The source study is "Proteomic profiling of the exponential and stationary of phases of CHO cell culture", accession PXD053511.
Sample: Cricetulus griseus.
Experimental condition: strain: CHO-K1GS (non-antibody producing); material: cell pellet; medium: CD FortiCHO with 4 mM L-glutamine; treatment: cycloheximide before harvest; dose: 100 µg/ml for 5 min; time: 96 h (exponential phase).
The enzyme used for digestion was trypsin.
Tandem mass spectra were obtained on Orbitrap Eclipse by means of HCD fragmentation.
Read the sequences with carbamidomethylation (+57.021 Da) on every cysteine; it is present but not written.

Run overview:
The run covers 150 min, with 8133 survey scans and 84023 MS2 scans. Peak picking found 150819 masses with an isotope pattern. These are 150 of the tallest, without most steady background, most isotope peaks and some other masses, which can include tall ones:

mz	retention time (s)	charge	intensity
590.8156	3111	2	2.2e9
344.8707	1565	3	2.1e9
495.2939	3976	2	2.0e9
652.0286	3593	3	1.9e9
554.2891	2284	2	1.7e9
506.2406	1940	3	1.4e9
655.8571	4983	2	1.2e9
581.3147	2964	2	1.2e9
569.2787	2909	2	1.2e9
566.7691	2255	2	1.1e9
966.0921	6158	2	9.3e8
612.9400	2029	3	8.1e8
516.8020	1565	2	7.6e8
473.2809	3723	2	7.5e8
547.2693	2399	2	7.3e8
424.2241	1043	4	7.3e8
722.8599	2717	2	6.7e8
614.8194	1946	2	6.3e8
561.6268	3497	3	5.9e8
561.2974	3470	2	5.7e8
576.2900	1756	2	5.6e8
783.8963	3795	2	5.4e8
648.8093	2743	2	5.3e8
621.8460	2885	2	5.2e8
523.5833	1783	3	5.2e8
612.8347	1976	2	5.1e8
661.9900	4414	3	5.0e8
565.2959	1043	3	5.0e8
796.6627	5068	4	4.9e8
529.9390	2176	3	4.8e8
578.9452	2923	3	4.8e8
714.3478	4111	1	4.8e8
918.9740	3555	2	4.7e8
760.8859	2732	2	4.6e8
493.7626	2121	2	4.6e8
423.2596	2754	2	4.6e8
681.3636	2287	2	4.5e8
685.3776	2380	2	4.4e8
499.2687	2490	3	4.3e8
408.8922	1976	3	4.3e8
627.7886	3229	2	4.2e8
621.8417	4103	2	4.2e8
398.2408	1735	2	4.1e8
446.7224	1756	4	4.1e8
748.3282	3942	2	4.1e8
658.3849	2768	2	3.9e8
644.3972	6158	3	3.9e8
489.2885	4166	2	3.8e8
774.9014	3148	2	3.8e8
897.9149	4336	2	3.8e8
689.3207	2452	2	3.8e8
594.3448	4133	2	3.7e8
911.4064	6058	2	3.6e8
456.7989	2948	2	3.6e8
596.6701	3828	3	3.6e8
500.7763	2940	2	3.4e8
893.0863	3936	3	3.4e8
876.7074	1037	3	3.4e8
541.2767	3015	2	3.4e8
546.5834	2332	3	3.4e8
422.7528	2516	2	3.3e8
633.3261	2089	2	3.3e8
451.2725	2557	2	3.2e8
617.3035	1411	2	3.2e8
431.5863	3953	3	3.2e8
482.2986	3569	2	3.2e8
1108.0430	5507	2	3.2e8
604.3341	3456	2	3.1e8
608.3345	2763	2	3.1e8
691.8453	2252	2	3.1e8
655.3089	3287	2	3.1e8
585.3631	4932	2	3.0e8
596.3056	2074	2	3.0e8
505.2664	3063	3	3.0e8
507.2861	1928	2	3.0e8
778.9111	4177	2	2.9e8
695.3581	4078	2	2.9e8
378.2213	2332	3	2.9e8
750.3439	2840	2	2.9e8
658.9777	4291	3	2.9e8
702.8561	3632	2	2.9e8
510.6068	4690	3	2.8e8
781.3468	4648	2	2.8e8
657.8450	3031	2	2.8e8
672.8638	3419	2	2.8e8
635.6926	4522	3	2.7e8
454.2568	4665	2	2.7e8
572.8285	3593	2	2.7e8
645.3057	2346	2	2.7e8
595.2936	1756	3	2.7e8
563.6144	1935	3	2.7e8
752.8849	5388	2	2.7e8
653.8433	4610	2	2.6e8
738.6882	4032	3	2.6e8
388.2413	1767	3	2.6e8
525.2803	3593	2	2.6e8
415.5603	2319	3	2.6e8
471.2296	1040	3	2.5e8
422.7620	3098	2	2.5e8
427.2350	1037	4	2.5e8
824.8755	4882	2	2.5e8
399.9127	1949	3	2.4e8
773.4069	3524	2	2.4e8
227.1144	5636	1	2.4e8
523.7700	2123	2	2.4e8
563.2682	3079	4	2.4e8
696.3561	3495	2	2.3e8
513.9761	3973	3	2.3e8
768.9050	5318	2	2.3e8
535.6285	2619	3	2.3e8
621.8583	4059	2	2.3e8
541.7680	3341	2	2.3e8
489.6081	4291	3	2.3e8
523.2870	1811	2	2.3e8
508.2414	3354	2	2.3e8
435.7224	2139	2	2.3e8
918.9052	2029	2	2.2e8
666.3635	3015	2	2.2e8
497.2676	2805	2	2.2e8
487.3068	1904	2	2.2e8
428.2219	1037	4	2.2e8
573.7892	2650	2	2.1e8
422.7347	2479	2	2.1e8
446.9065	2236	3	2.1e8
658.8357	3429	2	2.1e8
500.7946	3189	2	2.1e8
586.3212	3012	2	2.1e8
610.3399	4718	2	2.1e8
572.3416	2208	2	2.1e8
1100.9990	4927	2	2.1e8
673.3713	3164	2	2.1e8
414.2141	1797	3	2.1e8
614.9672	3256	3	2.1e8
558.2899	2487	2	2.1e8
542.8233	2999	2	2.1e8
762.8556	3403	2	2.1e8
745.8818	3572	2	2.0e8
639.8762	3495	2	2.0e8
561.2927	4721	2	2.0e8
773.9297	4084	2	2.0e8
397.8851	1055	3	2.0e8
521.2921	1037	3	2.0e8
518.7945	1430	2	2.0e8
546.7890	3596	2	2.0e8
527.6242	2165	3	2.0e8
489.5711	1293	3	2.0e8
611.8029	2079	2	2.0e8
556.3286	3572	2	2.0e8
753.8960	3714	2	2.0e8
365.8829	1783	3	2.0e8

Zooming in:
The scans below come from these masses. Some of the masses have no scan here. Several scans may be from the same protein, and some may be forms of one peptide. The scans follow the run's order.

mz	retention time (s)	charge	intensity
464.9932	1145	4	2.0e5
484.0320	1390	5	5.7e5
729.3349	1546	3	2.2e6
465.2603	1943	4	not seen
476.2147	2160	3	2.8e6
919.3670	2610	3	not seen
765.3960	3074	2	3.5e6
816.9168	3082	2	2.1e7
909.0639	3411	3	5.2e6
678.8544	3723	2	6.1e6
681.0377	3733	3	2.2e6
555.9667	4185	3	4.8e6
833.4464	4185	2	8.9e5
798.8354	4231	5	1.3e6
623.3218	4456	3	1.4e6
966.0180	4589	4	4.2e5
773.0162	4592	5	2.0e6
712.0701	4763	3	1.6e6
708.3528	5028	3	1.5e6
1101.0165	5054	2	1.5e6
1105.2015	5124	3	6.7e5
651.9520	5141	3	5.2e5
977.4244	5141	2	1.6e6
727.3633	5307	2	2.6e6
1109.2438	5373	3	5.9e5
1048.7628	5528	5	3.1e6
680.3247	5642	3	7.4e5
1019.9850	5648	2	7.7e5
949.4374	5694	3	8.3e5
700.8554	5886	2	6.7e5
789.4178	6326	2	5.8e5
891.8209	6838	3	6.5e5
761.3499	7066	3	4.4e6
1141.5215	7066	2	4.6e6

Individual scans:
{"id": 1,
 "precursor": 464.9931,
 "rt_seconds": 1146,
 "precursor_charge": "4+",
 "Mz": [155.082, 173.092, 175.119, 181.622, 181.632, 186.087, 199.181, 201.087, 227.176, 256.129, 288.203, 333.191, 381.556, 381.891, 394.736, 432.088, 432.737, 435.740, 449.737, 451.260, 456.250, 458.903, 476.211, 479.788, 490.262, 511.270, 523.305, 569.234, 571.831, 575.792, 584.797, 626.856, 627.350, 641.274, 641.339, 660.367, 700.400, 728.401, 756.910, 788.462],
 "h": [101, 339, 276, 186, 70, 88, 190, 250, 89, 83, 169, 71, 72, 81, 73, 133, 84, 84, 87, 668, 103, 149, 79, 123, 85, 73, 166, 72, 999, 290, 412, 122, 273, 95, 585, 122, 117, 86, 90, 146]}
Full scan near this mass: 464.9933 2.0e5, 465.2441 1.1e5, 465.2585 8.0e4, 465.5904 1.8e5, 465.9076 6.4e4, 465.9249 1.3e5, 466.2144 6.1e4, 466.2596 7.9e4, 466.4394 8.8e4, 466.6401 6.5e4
Assignments: 173.092: a2, 175.119: y1, 186.087: int(GQ), 201.087: b2, 256.129: int(PSA), 381.556: y10^3, 381.891: y10^3 M+1, 394.736: y6^2, 479.788: y8^2, 523.305: y9^2, 569.234: b7-H2O, 571.831: y10^2, 626.856: y11-H2O^2, 627.350: y11-NH3^2, 660.367: y5, 728.401: y13^2, 756.910: y14^2, 788.462: y6
Rank 1: AESGGGQQPSAVKEDLKR (0.99)

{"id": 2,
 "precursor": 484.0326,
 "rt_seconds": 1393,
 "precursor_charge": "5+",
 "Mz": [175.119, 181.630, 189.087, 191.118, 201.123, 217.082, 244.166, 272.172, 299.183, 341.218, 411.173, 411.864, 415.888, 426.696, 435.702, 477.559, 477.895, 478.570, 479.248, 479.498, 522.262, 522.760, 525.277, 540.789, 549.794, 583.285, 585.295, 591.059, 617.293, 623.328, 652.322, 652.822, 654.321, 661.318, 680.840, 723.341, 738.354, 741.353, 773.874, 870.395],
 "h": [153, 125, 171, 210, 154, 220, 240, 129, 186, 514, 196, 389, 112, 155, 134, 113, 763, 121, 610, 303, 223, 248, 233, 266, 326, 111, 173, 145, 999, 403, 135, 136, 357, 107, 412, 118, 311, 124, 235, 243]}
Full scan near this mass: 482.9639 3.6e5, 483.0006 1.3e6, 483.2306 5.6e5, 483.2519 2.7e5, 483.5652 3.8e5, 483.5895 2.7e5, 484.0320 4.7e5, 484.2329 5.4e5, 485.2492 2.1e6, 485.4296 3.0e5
Assignments: 189.087: int(ES-CO), 217.082: int(ES), 244.166: y2, 299.183: b3, 341.218: y3, 415.888: y10^3, 426.696: b8-H2O^2, 435.702: b8^2, 525.277: b5, 540.789: y9-H2O^2, 549.794: y9^2, 623.328: y10^2, 654.321: b6, 680.840: y11^2, 723.341: b7-H2O, 738.354: y12^2, 741.353: b7, 773.874: y13^2, 870.395: b8
Rank 1: AARPEESEADDFEDEKQKPPK (0.99)

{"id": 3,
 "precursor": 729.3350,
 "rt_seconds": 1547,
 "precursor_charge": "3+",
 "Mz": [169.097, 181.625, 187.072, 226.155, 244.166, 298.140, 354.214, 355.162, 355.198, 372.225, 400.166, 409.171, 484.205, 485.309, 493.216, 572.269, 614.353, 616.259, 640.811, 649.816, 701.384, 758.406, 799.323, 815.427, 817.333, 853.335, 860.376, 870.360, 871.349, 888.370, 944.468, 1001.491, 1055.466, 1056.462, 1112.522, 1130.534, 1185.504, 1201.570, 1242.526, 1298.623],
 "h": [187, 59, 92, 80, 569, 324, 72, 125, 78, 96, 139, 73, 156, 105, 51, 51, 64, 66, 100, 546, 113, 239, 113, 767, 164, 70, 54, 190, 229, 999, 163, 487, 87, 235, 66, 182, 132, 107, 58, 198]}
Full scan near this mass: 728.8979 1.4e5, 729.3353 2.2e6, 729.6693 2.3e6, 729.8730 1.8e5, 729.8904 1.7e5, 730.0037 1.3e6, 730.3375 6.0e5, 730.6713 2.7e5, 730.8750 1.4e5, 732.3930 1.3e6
Assignments: 169.097: int(AP), 187.072: int(EG), 226.155: y2-H2O, 244.166: y2, 298.140: int(PAE), 354.214: y3-H2O, 355.162: b3-H2O, 355.198: y3-NH3, 372.225: y3, 400.166: b7-H2O^2, 409.171: b7^2, 484.205: int(PAEGE), 485.309: y4, 493.216: b9^2, 614.353: y5, 616.259: b5, 640.811: y13-H2O^2, 649.816: y13^2, 701.384: y6, 758.406: y7, 799.323: b7-H2O, 815.427: y8, 817.333: b7, 860.376: a8, 870.360: b8-H2O, 871.349: b8-NH3, 888.370: b8, 944.468: y9, 1001.491: y10, 1056.462: b10, 1112.522: y11-H2O, 1130.534: y11, 1185.504: b11, 1201.570: y12, 1242.526: b12, 1298.623: y13
Rank 1: KDENENSAPAEGEGGSELQPK (0.99)

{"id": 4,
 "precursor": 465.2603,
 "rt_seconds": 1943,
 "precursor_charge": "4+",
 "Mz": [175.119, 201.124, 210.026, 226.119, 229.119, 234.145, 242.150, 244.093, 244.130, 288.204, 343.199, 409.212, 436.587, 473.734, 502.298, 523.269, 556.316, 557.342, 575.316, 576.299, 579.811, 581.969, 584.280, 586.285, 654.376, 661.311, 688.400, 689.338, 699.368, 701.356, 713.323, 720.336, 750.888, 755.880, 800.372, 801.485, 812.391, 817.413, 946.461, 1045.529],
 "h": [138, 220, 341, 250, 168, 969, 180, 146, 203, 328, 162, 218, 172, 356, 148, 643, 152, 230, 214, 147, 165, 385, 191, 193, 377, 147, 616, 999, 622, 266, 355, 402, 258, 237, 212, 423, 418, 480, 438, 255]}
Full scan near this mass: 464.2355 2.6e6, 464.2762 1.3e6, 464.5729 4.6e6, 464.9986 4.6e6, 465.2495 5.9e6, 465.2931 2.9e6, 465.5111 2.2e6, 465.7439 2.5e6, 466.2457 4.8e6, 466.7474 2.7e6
Assignments: 175.119: y1, 226.119: b2, 436.587: y11^3, 556.316: y9^2, 654.376: y11^2
Rank 1: QPVPEPVEKPLREPSR (0.50)
Likely co-fragmented peptide: IDKVNEIVETNRPDSK/4 at m/z 465.00, with 229.119: b2, 234.145: y2, 699.368: b6, 817.413: y7, 946.461: y8, 1045.529: y9

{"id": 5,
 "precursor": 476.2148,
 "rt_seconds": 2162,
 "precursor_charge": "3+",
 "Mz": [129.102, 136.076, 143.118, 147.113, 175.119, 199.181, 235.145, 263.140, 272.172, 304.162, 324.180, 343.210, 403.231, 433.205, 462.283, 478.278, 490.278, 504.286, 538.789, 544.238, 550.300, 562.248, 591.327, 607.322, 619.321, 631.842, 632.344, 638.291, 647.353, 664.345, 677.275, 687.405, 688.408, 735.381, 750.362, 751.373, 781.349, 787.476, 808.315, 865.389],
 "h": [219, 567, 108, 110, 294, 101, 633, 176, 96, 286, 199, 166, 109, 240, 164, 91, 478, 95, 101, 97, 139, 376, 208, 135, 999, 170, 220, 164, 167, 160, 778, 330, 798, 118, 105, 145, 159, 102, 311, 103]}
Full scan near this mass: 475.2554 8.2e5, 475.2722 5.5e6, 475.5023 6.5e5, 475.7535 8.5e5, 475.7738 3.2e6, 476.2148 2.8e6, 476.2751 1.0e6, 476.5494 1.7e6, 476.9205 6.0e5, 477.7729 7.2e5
Assignments: 175.119: y1, 304.162: y2, 343.210: b3, 433.205: y3, 462.283: a4, 490.278: b4, 544.238: y4-H2O, 562.248: y4, 591.327: a5, 619.321: b5, 677.275: y5, 750.362: b6, 808.315: y6, 865.389: b7
Rank 1: RVSFEMDEEER (0.99)

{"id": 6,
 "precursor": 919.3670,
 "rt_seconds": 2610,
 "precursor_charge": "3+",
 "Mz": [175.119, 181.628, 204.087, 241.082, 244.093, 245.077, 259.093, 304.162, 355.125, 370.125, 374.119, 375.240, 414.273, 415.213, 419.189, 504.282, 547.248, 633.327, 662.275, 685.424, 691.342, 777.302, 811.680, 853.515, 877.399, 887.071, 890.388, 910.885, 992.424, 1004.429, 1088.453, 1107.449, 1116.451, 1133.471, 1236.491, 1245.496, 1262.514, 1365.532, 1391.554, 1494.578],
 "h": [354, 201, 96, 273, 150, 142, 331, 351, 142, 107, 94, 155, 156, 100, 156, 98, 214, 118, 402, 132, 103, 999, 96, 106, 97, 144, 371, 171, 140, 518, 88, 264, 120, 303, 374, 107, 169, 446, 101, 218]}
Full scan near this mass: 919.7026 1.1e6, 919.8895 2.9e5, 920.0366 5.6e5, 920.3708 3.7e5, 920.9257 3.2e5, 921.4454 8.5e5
Assignments: 175.119: y1, 241.082: int(EE-H2O), 244.093: int(EN), 245.077: int(ED), 259.093: int(EE), 304.162: y2, 374.119: int(EED), 375.240: b3, 419.189: y3, 504.282: b4, 547.248: y4, 633.327: b5, 662.275: y5, 777.302: y6, 877.399: b7, 890.388: y7, 992.424: b8, 1004.429: y8, 1107.449: b9, 1116.451: y9-NH3, 1133.471: y9, 1236.491: b10, 1245.496: y10-NH3, 1262.514: y10, 1365.532: b11, 1391.554: y11, 1494.578: b12
Rank 1: KFVEEEDDDEEEEENLDDQDER (0.99)

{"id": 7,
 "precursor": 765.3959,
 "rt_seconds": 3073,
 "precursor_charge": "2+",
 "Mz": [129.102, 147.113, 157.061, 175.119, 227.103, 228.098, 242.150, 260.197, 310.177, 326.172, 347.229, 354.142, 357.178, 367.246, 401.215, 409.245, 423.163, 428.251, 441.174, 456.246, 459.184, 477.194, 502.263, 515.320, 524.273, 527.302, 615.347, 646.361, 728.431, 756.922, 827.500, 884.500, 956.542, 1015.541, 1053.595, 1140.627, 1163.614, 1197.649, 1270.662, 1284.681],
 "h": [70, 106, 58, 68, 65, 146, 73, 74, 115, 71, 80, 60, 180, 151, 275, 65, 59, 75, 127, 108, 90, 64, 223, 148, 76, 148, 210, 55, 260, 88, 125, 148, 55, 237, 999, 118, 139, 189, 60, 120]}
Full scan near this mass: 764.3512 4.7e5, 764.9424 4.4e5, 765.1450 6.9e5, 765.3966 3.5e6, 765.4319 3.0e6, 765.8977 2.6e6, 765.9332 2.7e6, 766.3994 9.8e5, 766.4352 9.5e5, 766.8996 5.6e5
Assignments: nothing assigned
Rank 1: unidentified
Several fragments fit a peptide of similar m/z: LPRPPPPEMPASLK/2 at m/z 765.43, with 147.113: y1, 260.197: y2, 347.229: y3, 367.246: b3, 515.320: y5, 646.361: y6, 884.500: b8, 1015.541: b9, 1163.614: y11, 1270.662: b12

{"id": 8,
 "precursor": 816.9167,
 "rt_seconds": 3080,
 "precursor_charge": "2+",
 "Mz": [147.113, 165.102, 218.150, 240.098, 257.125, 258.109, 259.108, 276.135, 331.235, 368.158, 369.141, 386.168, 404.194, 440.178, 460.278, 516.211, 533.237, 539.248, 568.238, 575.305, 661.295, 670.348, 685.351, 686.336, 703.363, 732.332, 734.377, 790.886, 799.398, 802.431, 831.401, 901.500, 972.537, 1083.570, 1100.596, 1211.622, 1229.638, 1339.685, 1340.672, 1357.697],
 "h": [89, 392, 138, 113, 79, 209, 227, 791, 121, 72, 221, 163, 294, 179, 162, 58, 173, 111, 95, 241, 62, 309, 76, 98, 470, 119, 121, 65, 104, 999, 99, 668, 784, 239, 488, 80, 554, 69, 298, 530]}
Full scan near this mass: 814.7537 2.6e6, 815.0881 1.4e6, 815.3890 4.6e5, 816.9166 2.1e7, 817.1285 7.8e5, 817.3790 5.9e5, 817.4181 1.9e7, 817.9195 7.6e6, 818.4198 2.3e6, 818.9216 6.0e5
Assignments: 147.113: y1, 218.150: y2, 240.098: int(QE-H2O), 257.125: int(QQ), 258.109: int(QE), 259.108: b2-NH3, 276.135: b2, 331.235: y3, 368.158: int(QQE-H2O), 386.168: int(QQE), 404.194: b3, 460.278: y4, 516.211: b4-NH3, 533.237: b4, 575.305: y5, 661.295: b5, 670.348: y12-H2O^2, 685.351: y6-H2O, 686.336: y6-NH3, 703.363: y6, 732.332: b6, 734.377: y13-H2O^2, 802.431: y7, 831.401: b7, 901.500: y8, 972.537: y9, 1083.570: y10-NH3, 1100.596: y10, 1211.622: y11-H2O, 1229.638: y11, 1339.685: y12-H2O, 1340.672: y12-NH3, 1357.697: y12
Rank 1: FQQEQAVVQDELAK (0.99)

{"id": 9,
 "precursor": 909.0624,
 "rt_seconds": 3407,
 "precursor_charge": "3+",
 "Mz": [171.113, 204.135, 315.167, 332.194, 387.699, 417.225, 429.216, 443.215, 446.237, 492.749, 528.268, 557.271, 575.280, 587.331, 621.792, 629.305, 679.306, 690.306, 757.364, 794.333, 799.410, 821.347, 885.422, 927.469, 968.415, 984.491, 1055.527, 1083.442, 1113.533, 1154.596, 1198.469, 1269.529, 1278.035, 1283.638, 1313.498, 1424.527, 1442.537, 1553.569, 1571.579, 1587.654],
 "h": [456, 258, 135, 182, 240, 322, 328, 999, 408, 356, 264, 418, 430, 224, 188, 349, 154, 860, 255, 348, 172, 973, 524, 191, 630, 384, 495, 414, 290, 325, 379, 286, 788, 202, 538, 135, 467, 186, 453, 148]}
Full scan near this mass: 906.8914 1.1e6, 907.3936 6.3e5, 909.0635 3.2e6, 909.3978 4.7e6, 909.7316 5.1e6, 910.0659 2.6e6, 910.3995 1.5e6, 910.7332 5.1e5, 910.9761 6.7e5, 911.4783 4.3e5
Assignments: 171.113: b2, 204.135: y2, 315.167: y3-NH3, 332.194: y3, 417.225: int(PYR), 446.237: y4, 528.268: b9^2, 557.271: y5-H2O, 575.280: y5, 587.331: b5, 629.305: int(PYRPD), 690.306: y6, 757.364: int(PYRPDQ), 799.410: b7, 821.347: y7, 927.469: b8, 968.415: y8, 1055.527: b9, 1083.442: y9, 1154.596: b10, 1198.469: y10, 1269.529: y21-NH3^2, 1278.035: y21^2, 1283.638: b11, 1313.498: y11, 1424.527: y12-H2O, 1442.537: y12, 1553.569: y13-H2O, 1571.579: y13
Rank 1: VAPYRPDQQVEEDDDFMDENQGK (0.99)

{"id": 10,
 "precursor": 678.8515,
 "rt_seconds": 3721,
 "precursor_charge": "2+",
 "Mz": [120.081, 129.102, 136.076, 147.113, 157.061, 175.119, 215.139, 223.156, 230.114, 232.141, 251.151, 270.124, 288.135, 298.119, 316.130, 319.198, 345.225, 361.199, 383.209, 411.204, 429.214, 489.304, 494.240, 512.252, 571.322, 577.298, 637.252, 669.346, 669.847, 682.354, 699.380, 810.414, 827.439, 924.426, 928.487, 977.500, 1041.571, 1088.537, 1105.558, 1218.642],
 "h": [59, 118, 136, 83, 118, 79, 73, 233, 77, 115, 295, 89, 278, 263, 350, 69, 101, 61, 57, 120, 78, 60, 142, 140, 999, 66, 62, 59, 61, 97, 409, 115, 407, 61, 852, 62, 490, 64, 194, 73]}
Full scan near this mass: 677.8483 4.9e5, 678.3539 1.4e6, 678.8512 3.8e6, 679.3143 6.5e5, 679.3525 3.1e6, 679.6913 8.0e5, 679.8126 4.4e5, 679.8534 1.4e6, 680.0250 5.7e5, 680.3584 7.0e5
Assignments: 175.119: y1, 215.139: int(LT), 230.114: int(TQ), 232.141: y2, 288.135: a2, 298.119: b2-H2O, 316.130: b2, 345.225: y3, 411.204: b3-H2O, 429.214: b3, 512.252: b4-H2O, 571.322: y5, 669.847: precursor-H2O^2, 682.354: y6-NH3, 699.380: y6, 810.414: y7-NH3, 827.439: y7, 928.487: y8, 1041.571: y9
Rank 1: EWLTQQPELGR (0.99)
Likely co-fragmented peptide: HLQDLMEGLTAK/2 at m/z 678.35, with 147.113: y1, 251.151: b2, 319.198: y3, 489.304: y5, 494.240: b4, 924.426: b8, 977.500: y9, 1105.558: y10, 1218.642: y11

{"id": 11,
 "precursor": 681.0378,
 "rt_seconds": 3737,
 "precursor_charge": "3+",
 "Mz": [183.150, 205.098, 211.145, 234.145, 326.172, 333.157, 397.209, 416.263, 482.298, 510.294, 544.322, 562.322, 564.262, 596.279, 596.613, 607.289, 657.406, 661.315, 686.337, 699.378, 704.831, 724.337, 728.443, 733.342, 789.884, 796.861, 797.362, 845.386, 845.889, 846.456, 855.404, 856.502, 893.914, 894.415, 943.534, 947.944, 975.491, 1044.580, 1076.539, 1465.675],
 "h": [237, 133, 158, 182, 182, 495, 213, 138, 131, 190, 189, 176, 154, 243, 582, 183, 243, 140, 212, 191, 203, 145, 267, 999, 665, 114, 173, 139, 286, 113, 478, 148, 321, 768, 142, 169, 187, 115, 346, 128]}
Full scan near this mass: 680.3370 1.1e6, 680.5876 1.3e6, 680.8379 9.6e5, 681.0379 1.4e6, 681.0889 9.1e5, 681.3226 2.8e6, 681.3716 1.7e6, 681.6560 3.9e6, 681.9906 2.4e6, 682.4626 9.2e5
Assignments: 416.263: y4, 544.322: y5, 657.406: y6, 686.337: b6, 728.443: y7, 856.502: y8, 943.534: y9, 1044.580: y10
Rank 1: GEKELEPITTSQALQIAGR (0.90)
Likely co-fragmented peptide: FGQMLGSNMTEFHSQISK/3 at m/z 681.32, with 205.098: b2, 234.145: y2, 333.157: b3, 562.322: y5, 699.378: y6, 975.491: y8, 1076.539: y9, 1465.675: y13

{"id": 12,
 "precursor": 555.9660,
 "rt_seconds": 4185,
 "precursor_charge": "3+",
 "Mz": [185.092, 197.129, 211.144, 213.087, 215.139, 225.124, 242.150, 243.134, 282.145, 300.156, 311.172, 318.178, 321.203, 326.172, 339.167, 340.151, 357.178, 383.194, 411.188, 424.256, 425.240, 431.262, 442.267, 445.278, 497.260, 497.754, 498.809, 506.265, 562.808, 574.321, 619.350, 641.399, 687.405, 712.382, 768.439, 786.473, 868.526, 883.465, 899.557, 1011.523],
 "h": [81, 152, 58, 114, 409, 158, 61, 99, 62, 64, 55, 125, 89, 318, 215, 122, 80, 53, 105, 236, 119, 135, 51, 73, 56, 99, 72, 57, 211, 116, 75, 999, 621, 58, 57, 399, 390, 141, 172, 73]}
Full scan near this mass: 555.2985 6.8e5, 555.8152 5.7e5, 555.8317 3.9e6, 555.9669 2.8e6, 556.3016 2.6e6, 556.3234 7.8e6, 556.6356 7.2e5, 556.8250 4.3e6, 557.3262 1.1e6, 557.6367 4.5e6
Assignments: 215.139: a2, 225.124: b2-H2O, 243.134: b2, 300.156: int(LDA), 340.151: b3-H2O, 357.178: int(IQD), 411.188: b4-H2O, 497.260: y9-H2O^2, 497.754: y9-NH3^2, 506.265: y9^2, 562.808: y10^2, 619.350: y11^2, 712.382: y13^2, 768.439: y7, 883.465: y8, 1011.523: y9
Rank 1: ELDAIIQDGVHNITK (0.90)
Likely co-fragmented peptide: DPLVIELGQK/2 at m/z 556.32, with 213.087: b2, 326.172: b3, 425.240: b4, 445.278: y4, 574.321: y5, 687.405: y6, 786.473: y7, 899.557: y8

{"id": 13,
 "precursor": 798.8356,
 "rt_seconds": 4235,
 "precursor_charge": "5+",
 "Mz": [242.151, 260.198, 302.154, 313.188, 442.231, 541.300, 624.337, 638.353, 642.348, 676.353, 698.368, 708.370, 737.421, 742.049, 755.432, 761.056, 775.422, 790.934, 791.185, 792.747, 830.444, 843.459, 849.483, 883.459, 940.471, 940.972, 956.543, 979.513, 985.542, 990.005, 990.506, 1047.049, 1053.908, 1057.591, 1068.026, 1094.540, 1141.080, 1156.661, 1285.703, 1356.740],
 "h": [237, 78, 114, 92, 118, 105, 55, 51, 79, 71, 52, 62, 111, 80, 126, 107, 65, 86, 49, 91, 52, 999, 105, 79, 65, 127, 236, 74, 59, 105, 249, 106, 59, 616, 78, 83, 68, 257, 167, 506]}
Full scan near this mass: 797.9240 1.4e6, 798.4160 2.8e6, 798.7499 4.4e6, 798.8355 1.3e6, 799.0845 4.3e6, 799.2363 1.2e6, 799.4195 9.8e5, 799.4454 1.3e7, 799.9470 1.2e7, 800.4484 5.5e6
Assignments: 830.444: b8, 843.459: y7-NH3, 849.483: y15^2, 956.543: y17^2, 1053.908: y30^3
Rank 1: APNTSLFVPLTVKPQGPSADGDVGAELTRPLDKNEVKK with an M+1 precursor (0.55)

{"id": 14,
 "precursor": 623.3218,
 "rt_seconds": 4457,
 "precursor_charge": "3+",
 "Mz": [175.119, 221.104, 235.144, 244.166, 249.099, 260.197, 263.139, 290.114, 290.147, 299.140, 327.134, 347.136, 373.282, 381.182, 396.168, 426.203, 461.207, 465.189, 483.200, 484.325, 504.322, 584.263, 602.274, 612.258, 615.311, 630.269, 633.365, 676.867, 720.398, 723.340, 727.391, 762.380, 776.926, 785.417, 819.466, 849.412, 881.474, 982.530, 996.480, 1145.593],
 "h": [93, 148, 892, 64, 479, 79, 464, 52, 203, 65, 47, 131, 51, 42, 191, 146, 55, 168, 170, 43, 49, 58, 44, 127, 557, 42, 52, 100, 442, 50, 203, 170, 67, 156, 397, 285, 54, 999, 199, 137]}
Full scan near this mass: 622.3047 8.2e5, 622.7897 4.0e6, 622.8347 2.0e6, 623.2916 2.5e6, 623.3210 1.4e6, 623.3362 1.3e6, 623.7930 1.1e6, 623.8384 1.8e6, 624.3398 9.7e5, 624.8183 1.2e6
Assignments: 260.197: y2, 373.282: y3, 676.867: y11^2, 727.391: y12^2, 776.926: y13^2
Rank 1: EGEVTTMYREDLALLK (0.90)
Likely co-fragmented peptide: VYYVSEMILK/2 at m/z 622.83, with 263.139: b2, 426.203: b3, 504.322: y4, 633.365: y5, 720.398: y6, 819.466: y7, 982.530: y8, 1145.593: y9

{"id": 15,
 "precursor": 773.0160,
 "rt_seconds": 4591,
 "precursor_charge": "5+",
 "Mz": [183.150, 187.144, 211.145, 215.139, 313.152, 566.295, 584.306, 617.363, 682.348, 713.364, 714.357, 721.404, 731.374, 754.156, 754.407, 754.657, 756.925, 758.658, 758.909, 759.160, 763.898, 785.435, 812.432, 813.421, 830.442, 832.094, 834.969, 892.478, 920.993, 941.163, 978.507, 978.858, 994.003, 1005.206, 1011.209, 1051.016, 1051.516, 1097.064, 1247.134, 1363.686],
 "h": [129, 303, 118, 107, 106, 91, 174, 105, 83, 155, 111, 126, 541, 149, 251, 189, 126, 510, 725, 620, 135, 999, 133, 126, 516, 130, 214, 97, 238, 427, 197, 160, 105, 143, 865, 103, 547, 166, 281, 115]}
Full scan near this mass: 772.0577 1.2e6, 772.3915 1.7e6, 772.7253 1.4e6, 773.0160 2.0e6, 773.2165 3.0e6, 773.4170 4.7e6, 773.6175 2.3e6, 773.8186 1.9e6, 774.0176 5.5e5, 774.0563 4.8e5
Assignments: 183.150: int(PL-CO), 187.144: int(LT-CO), 211.145: int(PL), 215.139: int(LT), 313.152: int(PNT), 566.295: b6-H2O, 584.306: b6, 617.363: y5, 713.364: b7-H2O, 721.404: y12^2, 731.374: b7, 756.925: y13^2, 785.435: y14^2, 812.432: b8-H2O, 813.421: b8-NH3, 830.442: b8, 834.969: y15^2, 892.478: y16^2, 920.993: y17^2, 941.163: y27^3, 978.507: y18^2, 978.858: y28^3, 1011.209: y29^3, 1097.064: b22^2, 1247.134: y24^2
Rank 1: APNTSLFVPLTVKPQGPSADGDVGAELTRPLDKNEVK (0.90)

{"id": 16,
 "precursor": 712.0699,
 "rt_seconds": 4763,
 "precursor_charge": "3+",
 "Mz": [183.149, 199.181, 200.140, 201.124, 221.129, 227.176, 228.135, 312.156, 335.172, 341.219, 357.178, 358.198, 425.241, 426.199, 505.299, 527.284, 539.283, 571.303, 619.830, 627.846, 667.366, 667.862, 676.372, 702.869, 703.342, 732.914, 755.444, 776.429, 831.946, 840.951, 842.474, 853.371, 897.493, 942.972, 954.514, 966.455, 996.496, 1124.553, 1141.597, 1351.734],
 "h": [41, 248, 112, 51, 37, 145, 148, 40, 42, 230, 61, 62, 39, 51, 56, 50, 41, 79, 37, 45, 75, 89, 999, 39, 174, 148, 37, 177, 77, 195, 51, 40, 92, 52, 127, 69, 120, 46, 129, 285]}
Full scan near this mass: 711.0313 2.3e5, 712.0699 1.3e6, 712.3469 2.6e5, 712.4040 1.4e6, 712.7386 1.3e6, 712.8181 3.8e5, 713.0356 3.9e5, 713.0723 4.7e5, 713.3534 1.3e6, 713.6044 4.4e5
Assignments: 199.181: a2, 200.140: int(LN-CO), 201.124: y4-NH3^2, 227.176: b2, 228.135: int(LN), 341.219: b3, 357.178: int(NLE), 505.299: y5, 571.303: y11^2, 627.846: y12^2, 667.366: y13-H2O^2, 667.862: y13-NH3^2, 676.372: y13^2, 732.914: y14^2, 755.444: y7, 776.429: y15^2, 831.946: y16-H2O^2, 840.951: y16^2, 842.474: y8, 897.493: y17^2, 954.514: y18^2, 1141.597: y11, 1351.734: y13
Rank 1: LLNLESLPLGNQSHLSGTLK (0.99)

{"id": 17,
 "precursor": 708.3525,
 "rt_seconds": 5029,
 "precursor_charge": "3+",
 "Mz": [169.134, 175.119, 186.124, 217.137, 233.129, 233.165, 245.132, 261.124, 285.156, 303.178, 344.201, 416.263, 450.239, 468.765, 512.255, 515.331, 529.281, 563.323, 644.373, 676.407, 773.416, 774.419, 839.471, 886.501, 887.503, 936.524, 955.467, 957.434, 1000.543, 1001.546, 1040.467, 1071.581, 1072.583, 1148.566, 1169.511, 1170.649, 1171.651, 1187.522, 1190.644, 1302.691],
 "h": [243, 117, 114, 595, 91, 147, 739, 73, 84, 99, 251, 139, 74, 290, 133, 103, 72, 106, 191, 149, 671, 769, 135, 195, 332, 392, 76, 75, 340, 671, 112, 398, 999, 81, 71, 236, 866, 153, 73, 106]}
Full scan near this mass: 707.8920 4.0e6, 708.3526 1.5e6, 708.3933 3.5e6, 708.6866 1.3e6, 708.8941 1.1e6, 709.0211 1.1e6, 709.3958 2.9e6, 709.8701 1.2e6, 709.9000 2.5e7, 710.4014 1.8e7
Assignments: 233.165: a2, 450.239: y4, 468.765: y8^2, 563.323: y5, 676.407: y6, 839.471: y7, 936.524: y8, 957.434: b8, 1040.467: b9-H2O, 1169.511: b10-H2O, 1187.522: b10
Rank 1: FLESHLDDTEPYLLTMAK (0.90)

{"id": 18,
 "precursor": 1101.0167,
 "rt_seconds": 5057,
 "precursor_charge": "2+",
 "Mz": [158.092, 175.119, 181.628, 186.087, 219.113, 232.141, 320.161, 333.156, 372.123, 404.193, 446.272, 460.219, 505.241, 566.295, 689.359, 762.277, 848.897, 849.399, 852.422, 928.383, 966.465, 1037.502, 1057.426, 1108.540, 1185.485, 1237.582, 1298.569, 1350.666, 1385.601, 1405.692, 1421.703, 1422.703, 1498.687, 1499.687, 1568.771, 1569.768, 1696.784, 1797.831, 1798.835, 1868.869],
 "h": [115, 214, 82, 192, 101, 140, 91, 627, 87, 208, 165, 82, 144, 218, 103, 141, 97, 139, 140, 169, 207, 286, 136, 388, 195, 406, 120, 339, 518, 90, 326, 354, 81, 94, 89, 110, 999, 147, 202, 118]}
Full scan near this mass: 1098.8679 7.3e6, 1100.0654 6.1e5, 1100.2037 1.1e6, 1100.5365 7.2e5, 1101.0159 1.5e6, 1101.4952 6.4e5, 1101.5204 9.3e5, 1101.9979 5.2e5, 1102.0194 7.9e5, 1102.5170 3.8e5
Assignments: 158.092: a2, 175.119: y1, 186.087: b2, 219.113: int(AF), 320.161: int(FAT), 333.156: b3, 404.193: b4, 505.241: b5, 566.295: y4, 848.897: y14^2, 849.399: y14^2 M+1, 928.383: y7, 1057.426: y8, 1185.485: y9, 1298.569: y10, 1385.601: y11, 1498.687: y12, 1499.687: y12 M+1, 1696.784: y14, 1797.831: y15, 1798.835: y15 M+1, 1868.869: y16
Rank 1: NAFATPTISLQESCDYLDR (0.99)
Likely co-fragmented peptide: EMEENFALEAANYQDTIGR/2 at m/z 1101.00, with 232.141: y2, 446.272: y4, 689.359: y6, 852.422: y7, 966.465: y8, 1037.502: y9, 1108.540: y10, 1237.582: y11, 1350.666: y12, 1421.703: y13, 1568.771: y14

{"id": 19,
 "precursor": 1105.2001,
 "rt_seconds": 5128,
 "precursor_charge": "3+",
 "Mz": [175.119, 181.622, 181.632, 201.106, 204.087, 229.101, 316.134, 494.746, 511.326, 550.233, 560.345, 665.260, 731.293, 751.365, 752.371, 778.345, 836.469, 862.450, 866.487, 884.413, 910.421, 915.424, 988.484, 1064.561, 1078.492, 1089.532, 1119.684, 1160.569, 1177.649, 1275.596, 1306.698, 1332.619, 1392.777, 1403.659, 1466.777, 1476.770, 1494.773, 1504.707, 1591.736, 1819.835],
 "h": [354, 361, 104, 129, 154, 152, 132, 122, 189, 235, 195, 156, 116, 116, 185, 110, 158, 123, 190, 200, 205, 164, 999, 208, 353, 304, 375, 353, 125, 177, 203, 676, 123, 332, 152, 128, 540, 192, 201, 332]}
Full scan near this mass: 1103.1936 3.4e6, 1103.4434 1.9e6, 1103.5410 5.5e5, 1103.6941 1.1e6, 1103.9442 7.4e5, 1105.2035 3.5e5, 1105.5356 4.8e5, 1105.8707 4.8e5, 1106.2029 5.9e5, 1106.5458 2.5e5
Assignments: 175.119: y1, 201.106: int(PM-CO), 229.101: int(PM), 316.134: int(SPM), 494.746: y8^2, 550.233: y4, 665.260: y5, 778.345: y6, 836.469: b8, 910.421: y17^2, 988.484: y8, 1064.561: b10, 1089.532: y9, 1160.569: y10, 1177.649: b11, 1275.596: y11, 1306.698: b12, 1332.619: y12, 1403.659: y13, 1466.777: a14, 1476.770: b14-H2O, 1494.773: b14, 1504.707: y14, 1591.736: y15, 1819.835: y17
Rank 1: LTPRPSPSPMIESTPMSTAGDATPLLDEMDR (0.99)

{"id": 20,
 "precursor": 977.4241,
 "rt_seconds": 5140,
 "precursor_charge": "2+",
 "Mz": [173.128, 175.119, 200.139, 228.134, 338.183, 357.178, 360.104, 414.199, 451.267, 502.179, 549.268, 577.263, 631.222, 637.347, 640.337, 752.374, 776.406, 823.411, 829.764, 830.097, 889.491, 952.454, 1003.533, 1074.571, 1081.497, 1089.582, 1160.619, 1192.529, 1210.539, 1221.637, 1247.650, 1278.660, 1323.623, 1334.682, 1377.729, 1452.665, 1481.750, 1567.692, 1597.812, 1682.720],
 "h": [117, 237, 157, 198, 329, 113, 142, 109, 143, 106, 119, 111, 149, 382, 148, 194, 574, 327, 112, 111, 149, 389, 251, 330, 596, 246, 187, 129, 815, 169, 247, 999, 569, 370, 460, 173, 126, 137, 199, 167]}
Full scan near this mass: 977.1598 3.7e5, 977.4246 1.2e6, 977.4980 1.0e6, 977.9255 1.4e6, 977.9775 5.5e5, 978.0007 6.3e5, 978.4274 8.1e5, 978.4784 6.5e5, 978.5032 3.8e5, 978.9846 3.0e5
Assignments: 175.119: y1, 338.183: y2, 360.104: int(EDD), 451.267: y3, 502.179: b5, 631.222: b6, 637.347: y4, 752.374: y5, 823.411: y6, 952.454: y7, 1081.497: y8, 1192.529: y9-H2O, 1210.539: y9, 1323.623: y10, 1452.665: y11, 1567.692: y12, 1682.720: y13
Rank 1: AAEDDELEEEADWIYR (0.99)
Likely co-fragmented peptide: NLEGYVGFANLPNQVYR/2 at m/z 977.50, with 228.134: b2, 357.178: b3, 414.199: b4, 577.263: b5, 776.406: y6, 889.491: y7, 1003.533: y8, 1074.571: y9, 1221.637: y10, 1278.660: y11, 1377.729: y12, 1597.812: y14

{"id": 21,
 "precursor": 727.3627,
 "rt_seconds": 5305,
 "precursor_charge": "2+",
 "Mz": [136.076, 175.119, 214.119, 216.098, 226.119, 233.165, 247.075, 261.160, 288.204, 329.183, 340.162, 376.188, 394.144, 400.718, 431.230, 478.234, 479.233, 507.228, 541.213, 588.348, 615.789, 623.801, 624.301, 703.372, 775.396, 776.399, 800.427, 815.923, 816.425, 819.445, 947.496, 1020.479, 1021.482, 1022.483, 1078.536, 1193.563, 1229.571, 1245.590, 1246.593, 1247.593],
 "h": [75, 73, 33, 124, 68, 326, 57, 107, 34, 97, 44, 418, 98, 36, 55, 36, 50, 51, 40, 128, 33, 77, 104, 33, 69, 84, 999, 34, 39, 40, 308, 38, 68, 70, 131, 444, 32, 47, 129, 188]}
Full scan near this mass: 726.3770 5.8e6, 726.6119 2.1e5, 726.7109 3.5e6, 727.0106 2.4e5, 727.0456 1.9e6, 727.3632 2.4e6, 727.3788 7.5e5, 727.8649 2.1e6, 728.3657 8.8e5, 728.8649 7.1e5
Assignments: 175.119: y1, 233.165: a2, 247.075: int(DM), 261.160: b2, 376.188: b3, 394.144: int(DMF), 400.718: y7^2, 479.233: a4, 507.228: b4, 588.348: y5, 703.372: y6, 800.427: y7, 947.496: y8, 1078.536: y9, 1193.563: y10
Rank 1: FIDMFPDSNLVR (0.99)
Likely co-fragmented peptide: TNLIVNYLPQNMTQEELR/3 at m/z 726.04, with 216.098: b2, 288.204: y2, 329.183: b3, 775.396: y6, 1020.479: y8, 1245.590: y10

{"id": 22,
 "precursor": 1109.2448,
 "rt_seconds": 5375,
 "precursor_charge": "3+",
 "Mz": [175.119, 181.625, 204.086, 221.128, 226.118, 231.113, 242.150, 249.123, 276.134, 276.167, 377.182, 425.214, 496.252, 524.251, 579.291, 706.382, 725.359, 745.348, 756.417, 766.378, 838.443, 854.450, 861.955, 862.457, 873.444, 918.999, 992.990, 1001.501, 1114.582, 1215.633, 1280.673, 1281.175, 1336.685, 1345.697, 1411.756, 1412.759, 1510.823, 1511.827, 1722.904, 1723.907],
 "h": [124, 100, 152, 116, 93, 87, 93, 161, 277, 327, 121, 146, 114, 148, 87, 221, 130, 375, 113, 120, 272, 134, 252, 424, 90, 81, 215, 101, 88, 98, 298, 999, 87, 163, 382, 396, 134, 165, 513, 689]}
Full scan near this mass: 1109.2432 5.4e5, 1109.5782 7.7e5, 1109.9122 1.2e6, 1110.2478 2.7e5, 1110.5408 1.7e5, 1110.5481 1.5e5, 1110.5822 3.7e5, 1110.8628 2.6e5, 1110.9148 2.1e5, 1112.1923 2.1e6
Assignments: 175.119: y1, 221.128: a2, 226.118: int(PQ), 231.113: b2-H2O, 242.150: int(QL), 249.123: b2, 276.134: int(FQ), 276.167: y2, 377.182: int(TFQ), 425.214: int(PQAQ), 496.252: a4, 524.251: b4, 706.382: y12^2, 745.348: y6, 766.378: b6, 861.955: y15^2, 862.457: y15^2 M+1, 873.444: y7, 1001.501: y8, 1114.582: y9, 1215.633: y10, 1280.673: y23^2, 1336.685: y24-NH3^2, 1411.756: y12, 1412.759: y12 M+1, 1510.823: y13, 1511.827: y13 M+1, 1722.904: y15, 1723.907: y15 M+1
Rank 1: FTFQLEPQAQATQIPDVPVTLQKPEQDTR (0.90)

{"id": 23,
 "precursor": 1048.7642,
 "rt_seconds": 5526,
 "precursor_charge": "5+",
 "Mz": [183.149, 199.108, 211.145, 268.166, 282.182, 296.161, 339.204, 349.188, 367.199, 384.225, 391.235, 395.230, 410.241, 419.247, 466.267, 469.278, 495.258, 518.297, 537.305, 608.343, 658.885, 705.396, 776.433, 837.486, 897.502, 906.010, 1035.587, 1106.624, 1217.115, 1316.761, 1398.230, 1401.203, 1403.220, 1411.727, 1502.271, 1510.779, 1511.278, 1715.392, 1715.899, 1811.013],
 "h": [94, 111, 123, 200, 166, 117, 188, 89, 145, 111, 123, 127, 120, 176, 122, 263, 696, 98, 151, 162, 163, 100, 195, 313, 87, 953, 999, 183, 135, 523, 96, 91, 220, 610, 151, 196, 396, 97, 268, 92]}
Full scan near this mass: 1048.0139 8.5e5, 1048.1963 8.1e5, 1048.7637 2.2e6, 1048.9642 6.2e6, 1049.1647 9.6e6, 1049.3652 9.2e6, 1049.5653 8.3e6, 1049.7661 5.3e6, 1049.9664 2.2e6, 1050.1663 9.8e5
Assignments: nothing assigned
Rank 1: none found

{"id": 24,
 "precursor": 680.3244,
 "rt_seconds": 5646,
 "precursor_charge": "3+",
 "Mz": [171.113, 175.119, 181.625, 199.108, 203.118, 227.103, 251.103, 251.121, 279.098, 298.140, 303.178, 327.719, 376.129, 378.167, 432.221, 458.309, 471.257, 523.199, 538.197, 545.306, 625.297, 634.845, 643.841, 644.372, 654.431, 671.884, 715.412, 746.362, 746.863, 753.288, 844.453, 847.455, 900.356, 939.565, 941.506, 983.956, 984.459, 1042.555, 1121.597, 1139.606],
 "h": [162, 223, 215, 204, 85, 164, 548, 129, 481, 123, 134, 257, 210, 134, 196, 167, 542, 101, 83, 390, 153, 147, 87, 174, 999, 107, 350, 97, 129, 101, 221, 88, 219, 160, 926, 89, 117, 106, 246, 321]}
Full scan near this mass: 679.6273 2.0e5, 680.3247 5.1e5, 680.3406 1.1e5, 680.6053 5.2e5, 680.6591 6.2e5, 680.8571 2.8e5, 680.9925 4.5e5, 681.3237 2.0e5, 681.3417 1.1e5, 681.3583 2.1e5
Assignments: 171.113: int(AV), 175.119: y1, 199.108: int(PT), 227.103: int(PE), 251.103: a2, 279.098: b2, 298.140: int(PEA), 303.178: y3, 376.129: int(CSQ), 378.167: b3, 432.221: y4, 471.257: y9^2, 523.199: int(CSQF), 538.197: b4, 545.306: y5, 643.841: y12^2, 644.372: y6, 715.412: y7, 753.288: b6, 844.453: y8, 900.356: b7, 941.506: y9, 1042.555: y10, 1121.597: y11-H2O, 1139.606: y11
Rank 1: DYVCSQFPTPEAVLEGAR (0.99)

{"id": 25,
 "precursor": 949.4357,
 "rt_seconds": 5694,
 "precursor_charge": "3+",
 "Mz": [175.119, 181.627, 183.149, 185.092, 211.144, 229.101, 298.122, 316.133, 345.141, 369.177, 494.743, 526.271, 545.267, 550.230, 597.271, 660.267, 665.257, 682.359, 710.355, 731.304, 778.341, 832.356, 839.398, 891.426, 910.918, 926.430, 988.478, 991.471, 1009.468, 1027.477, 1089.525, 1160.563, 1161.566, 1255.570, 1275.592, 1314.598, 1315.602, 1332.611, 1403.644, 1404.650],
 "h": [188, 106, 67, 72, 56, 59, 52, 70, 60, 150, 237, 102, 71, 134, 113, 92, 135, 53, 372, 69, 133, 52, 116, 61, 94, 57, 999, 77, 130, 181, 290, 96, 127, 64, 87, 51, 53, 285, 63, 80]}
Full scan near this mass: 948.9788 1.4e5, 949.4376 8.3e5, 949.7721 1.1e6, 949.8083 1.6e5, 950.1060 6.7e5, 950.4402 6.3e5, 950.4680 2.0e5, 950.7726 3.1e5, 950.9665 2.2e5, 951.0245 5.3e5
Against scan 19, the neutral mass is about 467.29 Da lighter. Shared peaks include that scan's y6, y8, y8^2, y9, y10, y11, y12 and y13. Shifted by that mass: scan 19's b8 to 369.177 (b4 here), b10 to 597.271 (b6 here), b11 to 710.355 (b7 here), b12 to 839.398 (b8 here), b14 to 1027.477 (b10 here).
Assignments: 175.119: y1, 183.149: int(PL-CO), 185.092: b2, 211.144: int(PL), 229.101: int(PM), 298.122: int(SPM-H2O), 316.133: int(SPM), 345.141: int(TAGD), 369.177: b4, 494.743: y8^2, 526.271: int(PSPMI), 545.267: y9^2, 550.230: y4, 597.271: b6, 665.257: y5, 682.359: a7, 710.355: b7, 778.341: y6, 839.398: b8, 891.426: y7, 926.430: b9, 988.478: y8, 1009.468: b10-H2O, 1027.477: b10, 1089.525: y9, 1160.563: y10, 1161.566: y10 M+1, 1255.570: b12, 1275.592: y11, 1314.598: y12-H2O, 1315.602: y12-H2O M+1, 1332.611: y12, 1403.644: y13, 1404.650: y13 M+1
Rank 1: PSPSPMIESTPMSTAGDATPLLDEMDR (0.99)

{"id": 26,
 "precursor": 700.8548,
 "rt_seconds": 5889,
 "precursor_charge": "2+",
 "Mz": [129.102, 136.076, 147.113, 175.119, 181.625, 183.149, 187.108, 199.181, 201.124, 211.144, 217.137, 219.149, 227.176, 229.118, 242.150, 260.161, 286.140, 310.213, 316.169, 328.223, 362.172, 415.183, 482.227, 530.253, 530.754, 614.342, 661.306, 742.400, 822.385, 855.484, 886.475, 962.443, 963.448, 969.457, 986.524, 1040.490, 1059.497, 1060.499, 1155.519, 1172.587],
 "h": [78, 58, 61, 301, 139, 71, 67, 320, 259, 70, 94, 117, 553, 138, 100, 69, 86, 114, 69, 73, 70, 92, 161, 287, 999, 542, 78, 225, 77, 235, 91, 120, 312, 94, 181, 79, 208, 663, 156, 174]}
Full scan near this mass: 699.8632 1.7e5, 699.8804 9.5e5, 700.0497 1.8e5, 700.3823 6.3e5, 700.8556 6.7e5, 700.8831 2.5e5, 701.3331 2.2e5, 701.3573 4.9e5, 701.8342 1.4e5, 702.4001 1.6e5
Assignments: 175.119: y1, 201.124: a2, 229.118: b2, 286.140: b3, 415.183: b4, 614.342: y5, 742.400: y6, 855.484: y7, 986.524: y8, 1172.587: y10
Rank 1: DLGEMLQPWGVR (0.99)

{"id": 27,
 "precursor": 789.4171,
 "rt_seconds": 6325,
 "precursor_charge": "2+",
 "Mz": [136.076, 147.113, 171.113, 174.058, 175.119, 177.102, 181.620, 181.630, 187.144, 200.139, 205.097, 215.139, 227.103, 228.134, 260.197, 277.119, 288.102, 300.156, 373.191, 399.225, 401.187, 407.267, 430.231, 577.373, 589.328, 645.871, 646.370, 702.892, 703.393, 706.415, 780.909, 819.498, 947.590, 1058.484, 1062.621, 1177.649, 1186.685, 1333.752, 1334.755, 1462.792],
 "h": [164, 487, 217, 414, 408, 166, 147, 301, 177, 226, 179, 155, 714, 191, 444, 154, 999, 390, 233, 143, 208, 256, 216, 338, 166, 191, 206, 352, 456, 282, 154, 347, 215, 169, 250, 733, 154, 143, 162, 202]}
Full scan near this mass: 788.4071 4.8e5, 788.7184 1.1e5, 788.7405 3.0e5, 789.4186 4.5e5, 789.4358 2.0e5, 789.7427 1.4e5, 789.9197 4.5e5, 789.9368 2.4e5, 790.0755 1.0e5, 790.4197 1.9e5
Assignments: 147.113: y1, 171.113: int(GL), 174.058: b1, 200.139: int(NI-CO), 228.134: int(NI), 260.197: y2, 288.102: b2, 300.156: int(LEG), 373.191: a3, 401.187: b3, 407.267: y3, 577.373: y5, 589.328: y10^2, 645.871: y11^2, 646.370: y11^2 M+1, 702.892: y12^2, 703.393: y12^2 M+1, 706.415: y6, 780.909: precursor-NH3^2, 819.498: y7, 947.590: y8, 1058.484: b9, 1062.621: y9, 1177.649: y10
Rank 1: [+42.0106]-MNIDDKLEGLFLK (0.99)

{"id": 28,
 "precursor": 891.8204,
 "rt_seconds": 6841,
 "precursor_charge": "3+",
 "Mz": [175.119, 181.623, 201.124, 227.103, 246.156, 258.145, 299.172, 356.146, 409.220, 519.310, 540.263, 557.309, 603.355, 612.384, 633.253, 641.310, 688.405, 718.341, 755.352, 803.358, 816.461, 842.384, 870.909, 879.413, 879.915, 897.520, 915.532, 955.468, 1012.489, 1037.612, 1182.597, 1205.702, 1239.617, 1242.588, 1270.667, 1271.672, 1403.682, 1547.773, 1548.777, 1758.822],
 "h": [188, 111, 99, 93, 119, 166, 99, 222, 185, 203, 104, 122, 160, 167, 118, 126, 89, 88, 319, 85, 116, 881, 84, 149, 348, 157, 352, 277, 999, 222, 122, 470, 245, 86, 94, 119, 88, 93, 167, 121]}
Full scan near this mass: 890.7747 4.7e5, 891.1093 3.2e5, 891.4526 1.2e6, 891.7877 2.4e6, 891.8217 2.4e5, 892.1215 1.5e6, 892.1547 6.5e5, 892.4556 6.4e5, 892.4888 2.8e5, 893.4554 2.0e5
Assignments: 175.119: y1, 519.310: y9^2, 603.355: y11^2, 612.384: y5, 1037.612: y9, 1205.702: y11, 1242.588: b11, 1548.777: b14-NH3
Rank 1: GEPWEFQASPLLLPAPTQVPQLVR (0.60)
Likely co-fragmented peptide: SLGLFGIQVPEEYGGLGLSNTMYAR/3 at m/z 891.45, with 201.124: b2, 246.156: y2, 258.145: b3, 409.220: y3, 540.263: y4, 641.310: y5, 688.405: b7, 755.352: y6, 816.461: b8, 842.384: y7, 915.532: b9, 955.468: y8, 1012.489: y9, 1182.597: y11, 1239.617: y12, 1270.667: b12, 1547.773: b15

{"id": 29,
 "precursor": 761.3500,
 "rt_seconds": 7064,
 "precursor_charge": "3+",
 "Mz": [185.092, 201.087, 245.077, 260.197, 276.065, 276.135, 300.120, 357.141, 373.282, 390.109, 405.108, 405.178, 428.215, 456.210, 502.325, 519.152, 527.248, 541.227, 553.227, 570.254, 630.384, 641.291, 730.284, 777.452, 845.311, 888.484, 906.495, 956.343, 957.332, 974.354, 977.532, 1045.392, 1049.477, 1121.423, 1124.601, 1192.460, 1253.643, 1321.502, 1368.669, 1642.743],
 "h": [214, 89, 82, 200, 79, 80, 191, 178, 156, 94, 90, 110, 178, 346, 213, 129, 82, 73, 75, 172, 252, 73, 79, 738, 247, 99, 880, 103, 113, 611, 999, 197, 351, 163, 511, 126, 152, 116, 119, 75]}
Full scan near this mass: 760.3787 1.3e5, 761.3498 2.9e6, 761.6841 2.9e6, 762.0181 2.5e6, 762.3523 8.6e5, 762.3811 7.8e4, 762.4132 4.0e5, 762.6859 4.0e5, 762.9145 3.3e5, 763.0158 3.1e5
Assignments: 185.092: b2, 201.087: int(AE), 245.077: int(DE), 260.197: y2, 276.065: int(CD), 276.135: int(FQ), 300.120: int(PSD), 357.141: int(PSDG), 373.282: y3, 390.109: int(NCD), 405.108: int(CDE), 405.178: int(EFQ), 456.210: int(PSDGV), 502.325: y4, 519.152: int(NCDE), 541.227: b6, 570.254: int(PSDGVN), 630.384: y5, 777.452: y6, 888.484: y7-H2O, 906.495: y7, 977.532: y8, 1049.477: y18^2, 1124.601: y9, 1253.643: y10, 1368.669: y11, 1642.743: y13
Rank 1: [+42.0106]-AAPSDGVNCDEFAEFQELLK (0.99)

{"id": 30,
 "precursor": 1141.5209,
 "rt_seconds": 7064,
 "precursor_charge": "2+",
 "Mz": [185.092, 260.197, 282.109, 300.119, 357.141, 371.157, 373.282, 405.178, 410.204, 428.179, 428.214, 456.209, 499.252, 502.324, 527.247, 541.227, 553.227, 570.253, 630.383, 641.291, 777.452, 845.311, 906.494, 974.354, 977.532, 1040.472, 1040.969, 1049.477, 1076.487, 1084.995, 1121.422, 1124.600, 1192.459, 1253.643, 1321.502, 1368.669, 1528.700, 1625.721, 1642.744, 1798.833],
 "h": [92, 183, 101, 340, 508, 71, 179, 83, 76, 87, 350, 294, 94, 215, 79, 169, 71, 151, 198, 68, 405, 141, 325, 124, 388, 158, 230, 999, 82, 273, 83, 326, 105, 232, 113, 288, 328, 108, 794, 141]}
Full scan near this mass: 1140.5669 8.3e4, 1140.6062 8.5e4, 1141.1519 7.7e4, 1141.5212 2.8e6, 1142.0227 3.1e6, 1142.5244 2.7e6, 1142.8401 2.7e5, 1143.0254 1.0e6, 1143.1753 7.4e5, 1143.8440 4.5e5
The same neutral mass as scan 29, at another charge and at about the same time. Recurring here: that scan's y6, y7, y8, y9, y10, y11, y13 and y18^2.
Assignments: 185.092: b2, 260.197: y2, 282.109: int(PSD-H2O), 300.119: int(PSD), 357.141: int(PSDG), 371.157: int(APSD), 373.282: y3, 405.178: int(EFQ), 456.209: int(PSDGV), 502.324: y4, 541.227: b6, 570.253: int(PSDGVN), 630.383: y5, 777.452: y6, 906.494: y7, 977.532: y8, 1040.472: y18-H2O^2, 1040.969: y18-NH3^2, 1049.477: y18^2, 1076.487: y19-NH3^2, 1084.995: y19^2, 1124.600: y9, 1253.643: y10, 1368.669: y11, 1528.700: y12, 1625.721: y13-NH3, 1642.744: y13, 1798.833: y15
Rank 1: [+42.0106]-AAPSDGVNCDEFAEFQELLK (0.99)

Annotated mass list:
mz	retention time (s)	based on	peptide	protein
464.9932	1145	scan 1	AESGGGQQPSAVKEDLKR	Chchd6
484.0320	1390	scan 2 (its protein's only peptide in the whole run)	AARPEESEADDFEDEKQKPPK	Xpc (rests on one peptide)
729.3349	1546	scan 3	KDENENSAPAEGEGGSELQPK	Terf2
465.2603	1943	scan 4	QPVPEPVEKPLREPSR (uncertain)	Terf2, if the peptide is right
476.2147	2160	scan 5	RVSFEMDEEER	Chchd6
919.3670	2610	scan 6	KFVEEEDDDEEEEENLDDQDER	Supt6h
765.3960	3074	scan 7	unlabelled	-
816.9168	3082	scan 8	FQQEQAVVQDELAK	Chchd6
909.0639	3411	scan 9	VAPYRPDQQVEEDDDFMDENQGK	Supt6h
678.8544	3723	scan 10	EWLTQQPELGR	Supv3l1
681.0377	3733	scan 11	GEKELEPITTSQALQIAGR	Supv3l1
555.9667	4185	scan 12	ELDAIIQDGVHNITK	Supv3l1
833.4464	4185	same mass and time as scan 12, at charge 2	ELDAIIQDGVHNITK	Supv3l1
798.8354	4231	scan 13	APNTSLFVPLTVKPQGPSADGDVGAELTRPLDKNEVKK with an M+1 precursor (uncertain)	Supv3l1, if the peptide is right
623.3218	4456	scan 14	EGEVTTMYREDLALLK	Supv3l1
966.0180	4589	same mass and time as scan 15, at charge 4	APNTSLFVPLTVKPQGPSADGDVGAELTRPLDKNEVK	Supv3l1
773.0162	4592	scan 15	APNTSLFVPLTVKPQGPSADGDVGAELTRPLDKNEVK	Supv3l1
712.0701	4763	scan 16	LLNLESLPLGNQSHLSGTLK	Supv3l1
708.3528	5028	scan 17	FLESHLDDTEPYLLTMAK	Terf2
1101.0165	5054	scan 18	NAFATPTISLQESCDYLDR	Supt6h
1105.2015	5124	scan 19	LTPRPSPSPMIESTPMSTAGDATPLLDEMDR	Supt6h
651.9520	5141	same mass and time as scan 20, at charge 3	AAEDDELEEEADWIYR	Supt6h
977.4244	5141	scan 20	AAEDDELEEEADWIYR	Supt6h
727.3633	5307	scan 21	FIDMFPDSNLVR	Supv3l1
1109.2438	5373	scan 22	FTFQLEPQAQATQIPDVPVTLQKPEQDTR	Ccdc22
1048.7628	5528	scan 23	unlabelled	-
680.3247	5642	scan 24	DYVCSQFPTPEAVLEGAR	Supt6h
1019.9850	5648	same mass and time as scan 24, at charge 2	DYVCSQFPTPEAVLEGAR	Supt6h
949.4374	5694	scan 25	PSPSPMIESTPMSTAGDATPLLDEMDR	Supt6h
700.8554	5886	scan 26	DLGEMLQPWGVR	Ccdc22
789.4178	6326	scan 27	[+42.0106]-MNIDDKLEGLFLK	Znf148
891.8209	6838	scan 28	GEPWEFQASPLLLPAPTQVPQLVR (uncertain)	Ccdc22, if the peptide is right
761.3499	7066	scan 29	[+42.0106]-AAPSDGVNCDEFAEFQELLK	Mix23
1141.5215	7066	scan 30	[+42.0106]-AAPSDGVNCDEFAEFQELLK	Mix23

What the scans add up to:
- Scans 1, 5 and 8: 3 peptides of MICOS complex subunit MIC25 isoform X3 (Chchd6, A0A9J7GHU2). These scans cover residues 11-21 and 104-135 of its 276 residues.
- Scans 3 and 17: 2 peptides of Telomeric repeat-binding factor 2 (Terf2, A0A9J7FJP0). These scans cover residues 266-283 and 375-395 of its 542 residues. Scan 4 may belong here too.
- Scans 6, 9, 18, 19, 20, 24 and 25: 7 peptides of Transcription elongation factor SPT6 (Supt6h, G3IGH6). These scans cover residues 29-50, 306-340, 571-588, 754-776 and 1695-1725 of its 1725 residues.
- Scans 10, 11, 12, 14, 15, 16 and 21: 7 peptides of ATP-dependent RNA helicase SUPV3L1, mitochondrial (Supv3l1, G3H6T7). These scans cover residues 58-94, 452-470, 480-495, 645-656, 661-675, 685-704 and 754-764 of its 779 residues. Scan 13 may belong here too.
- Scans 22 and 26: 2 peptides of Coiled-coil domain-containing protein 22 (Ccdc22, A0A061HUX4). These scans cover residues 271-282 and 299-327 of its 627 residues. Scan 28 may belong here too.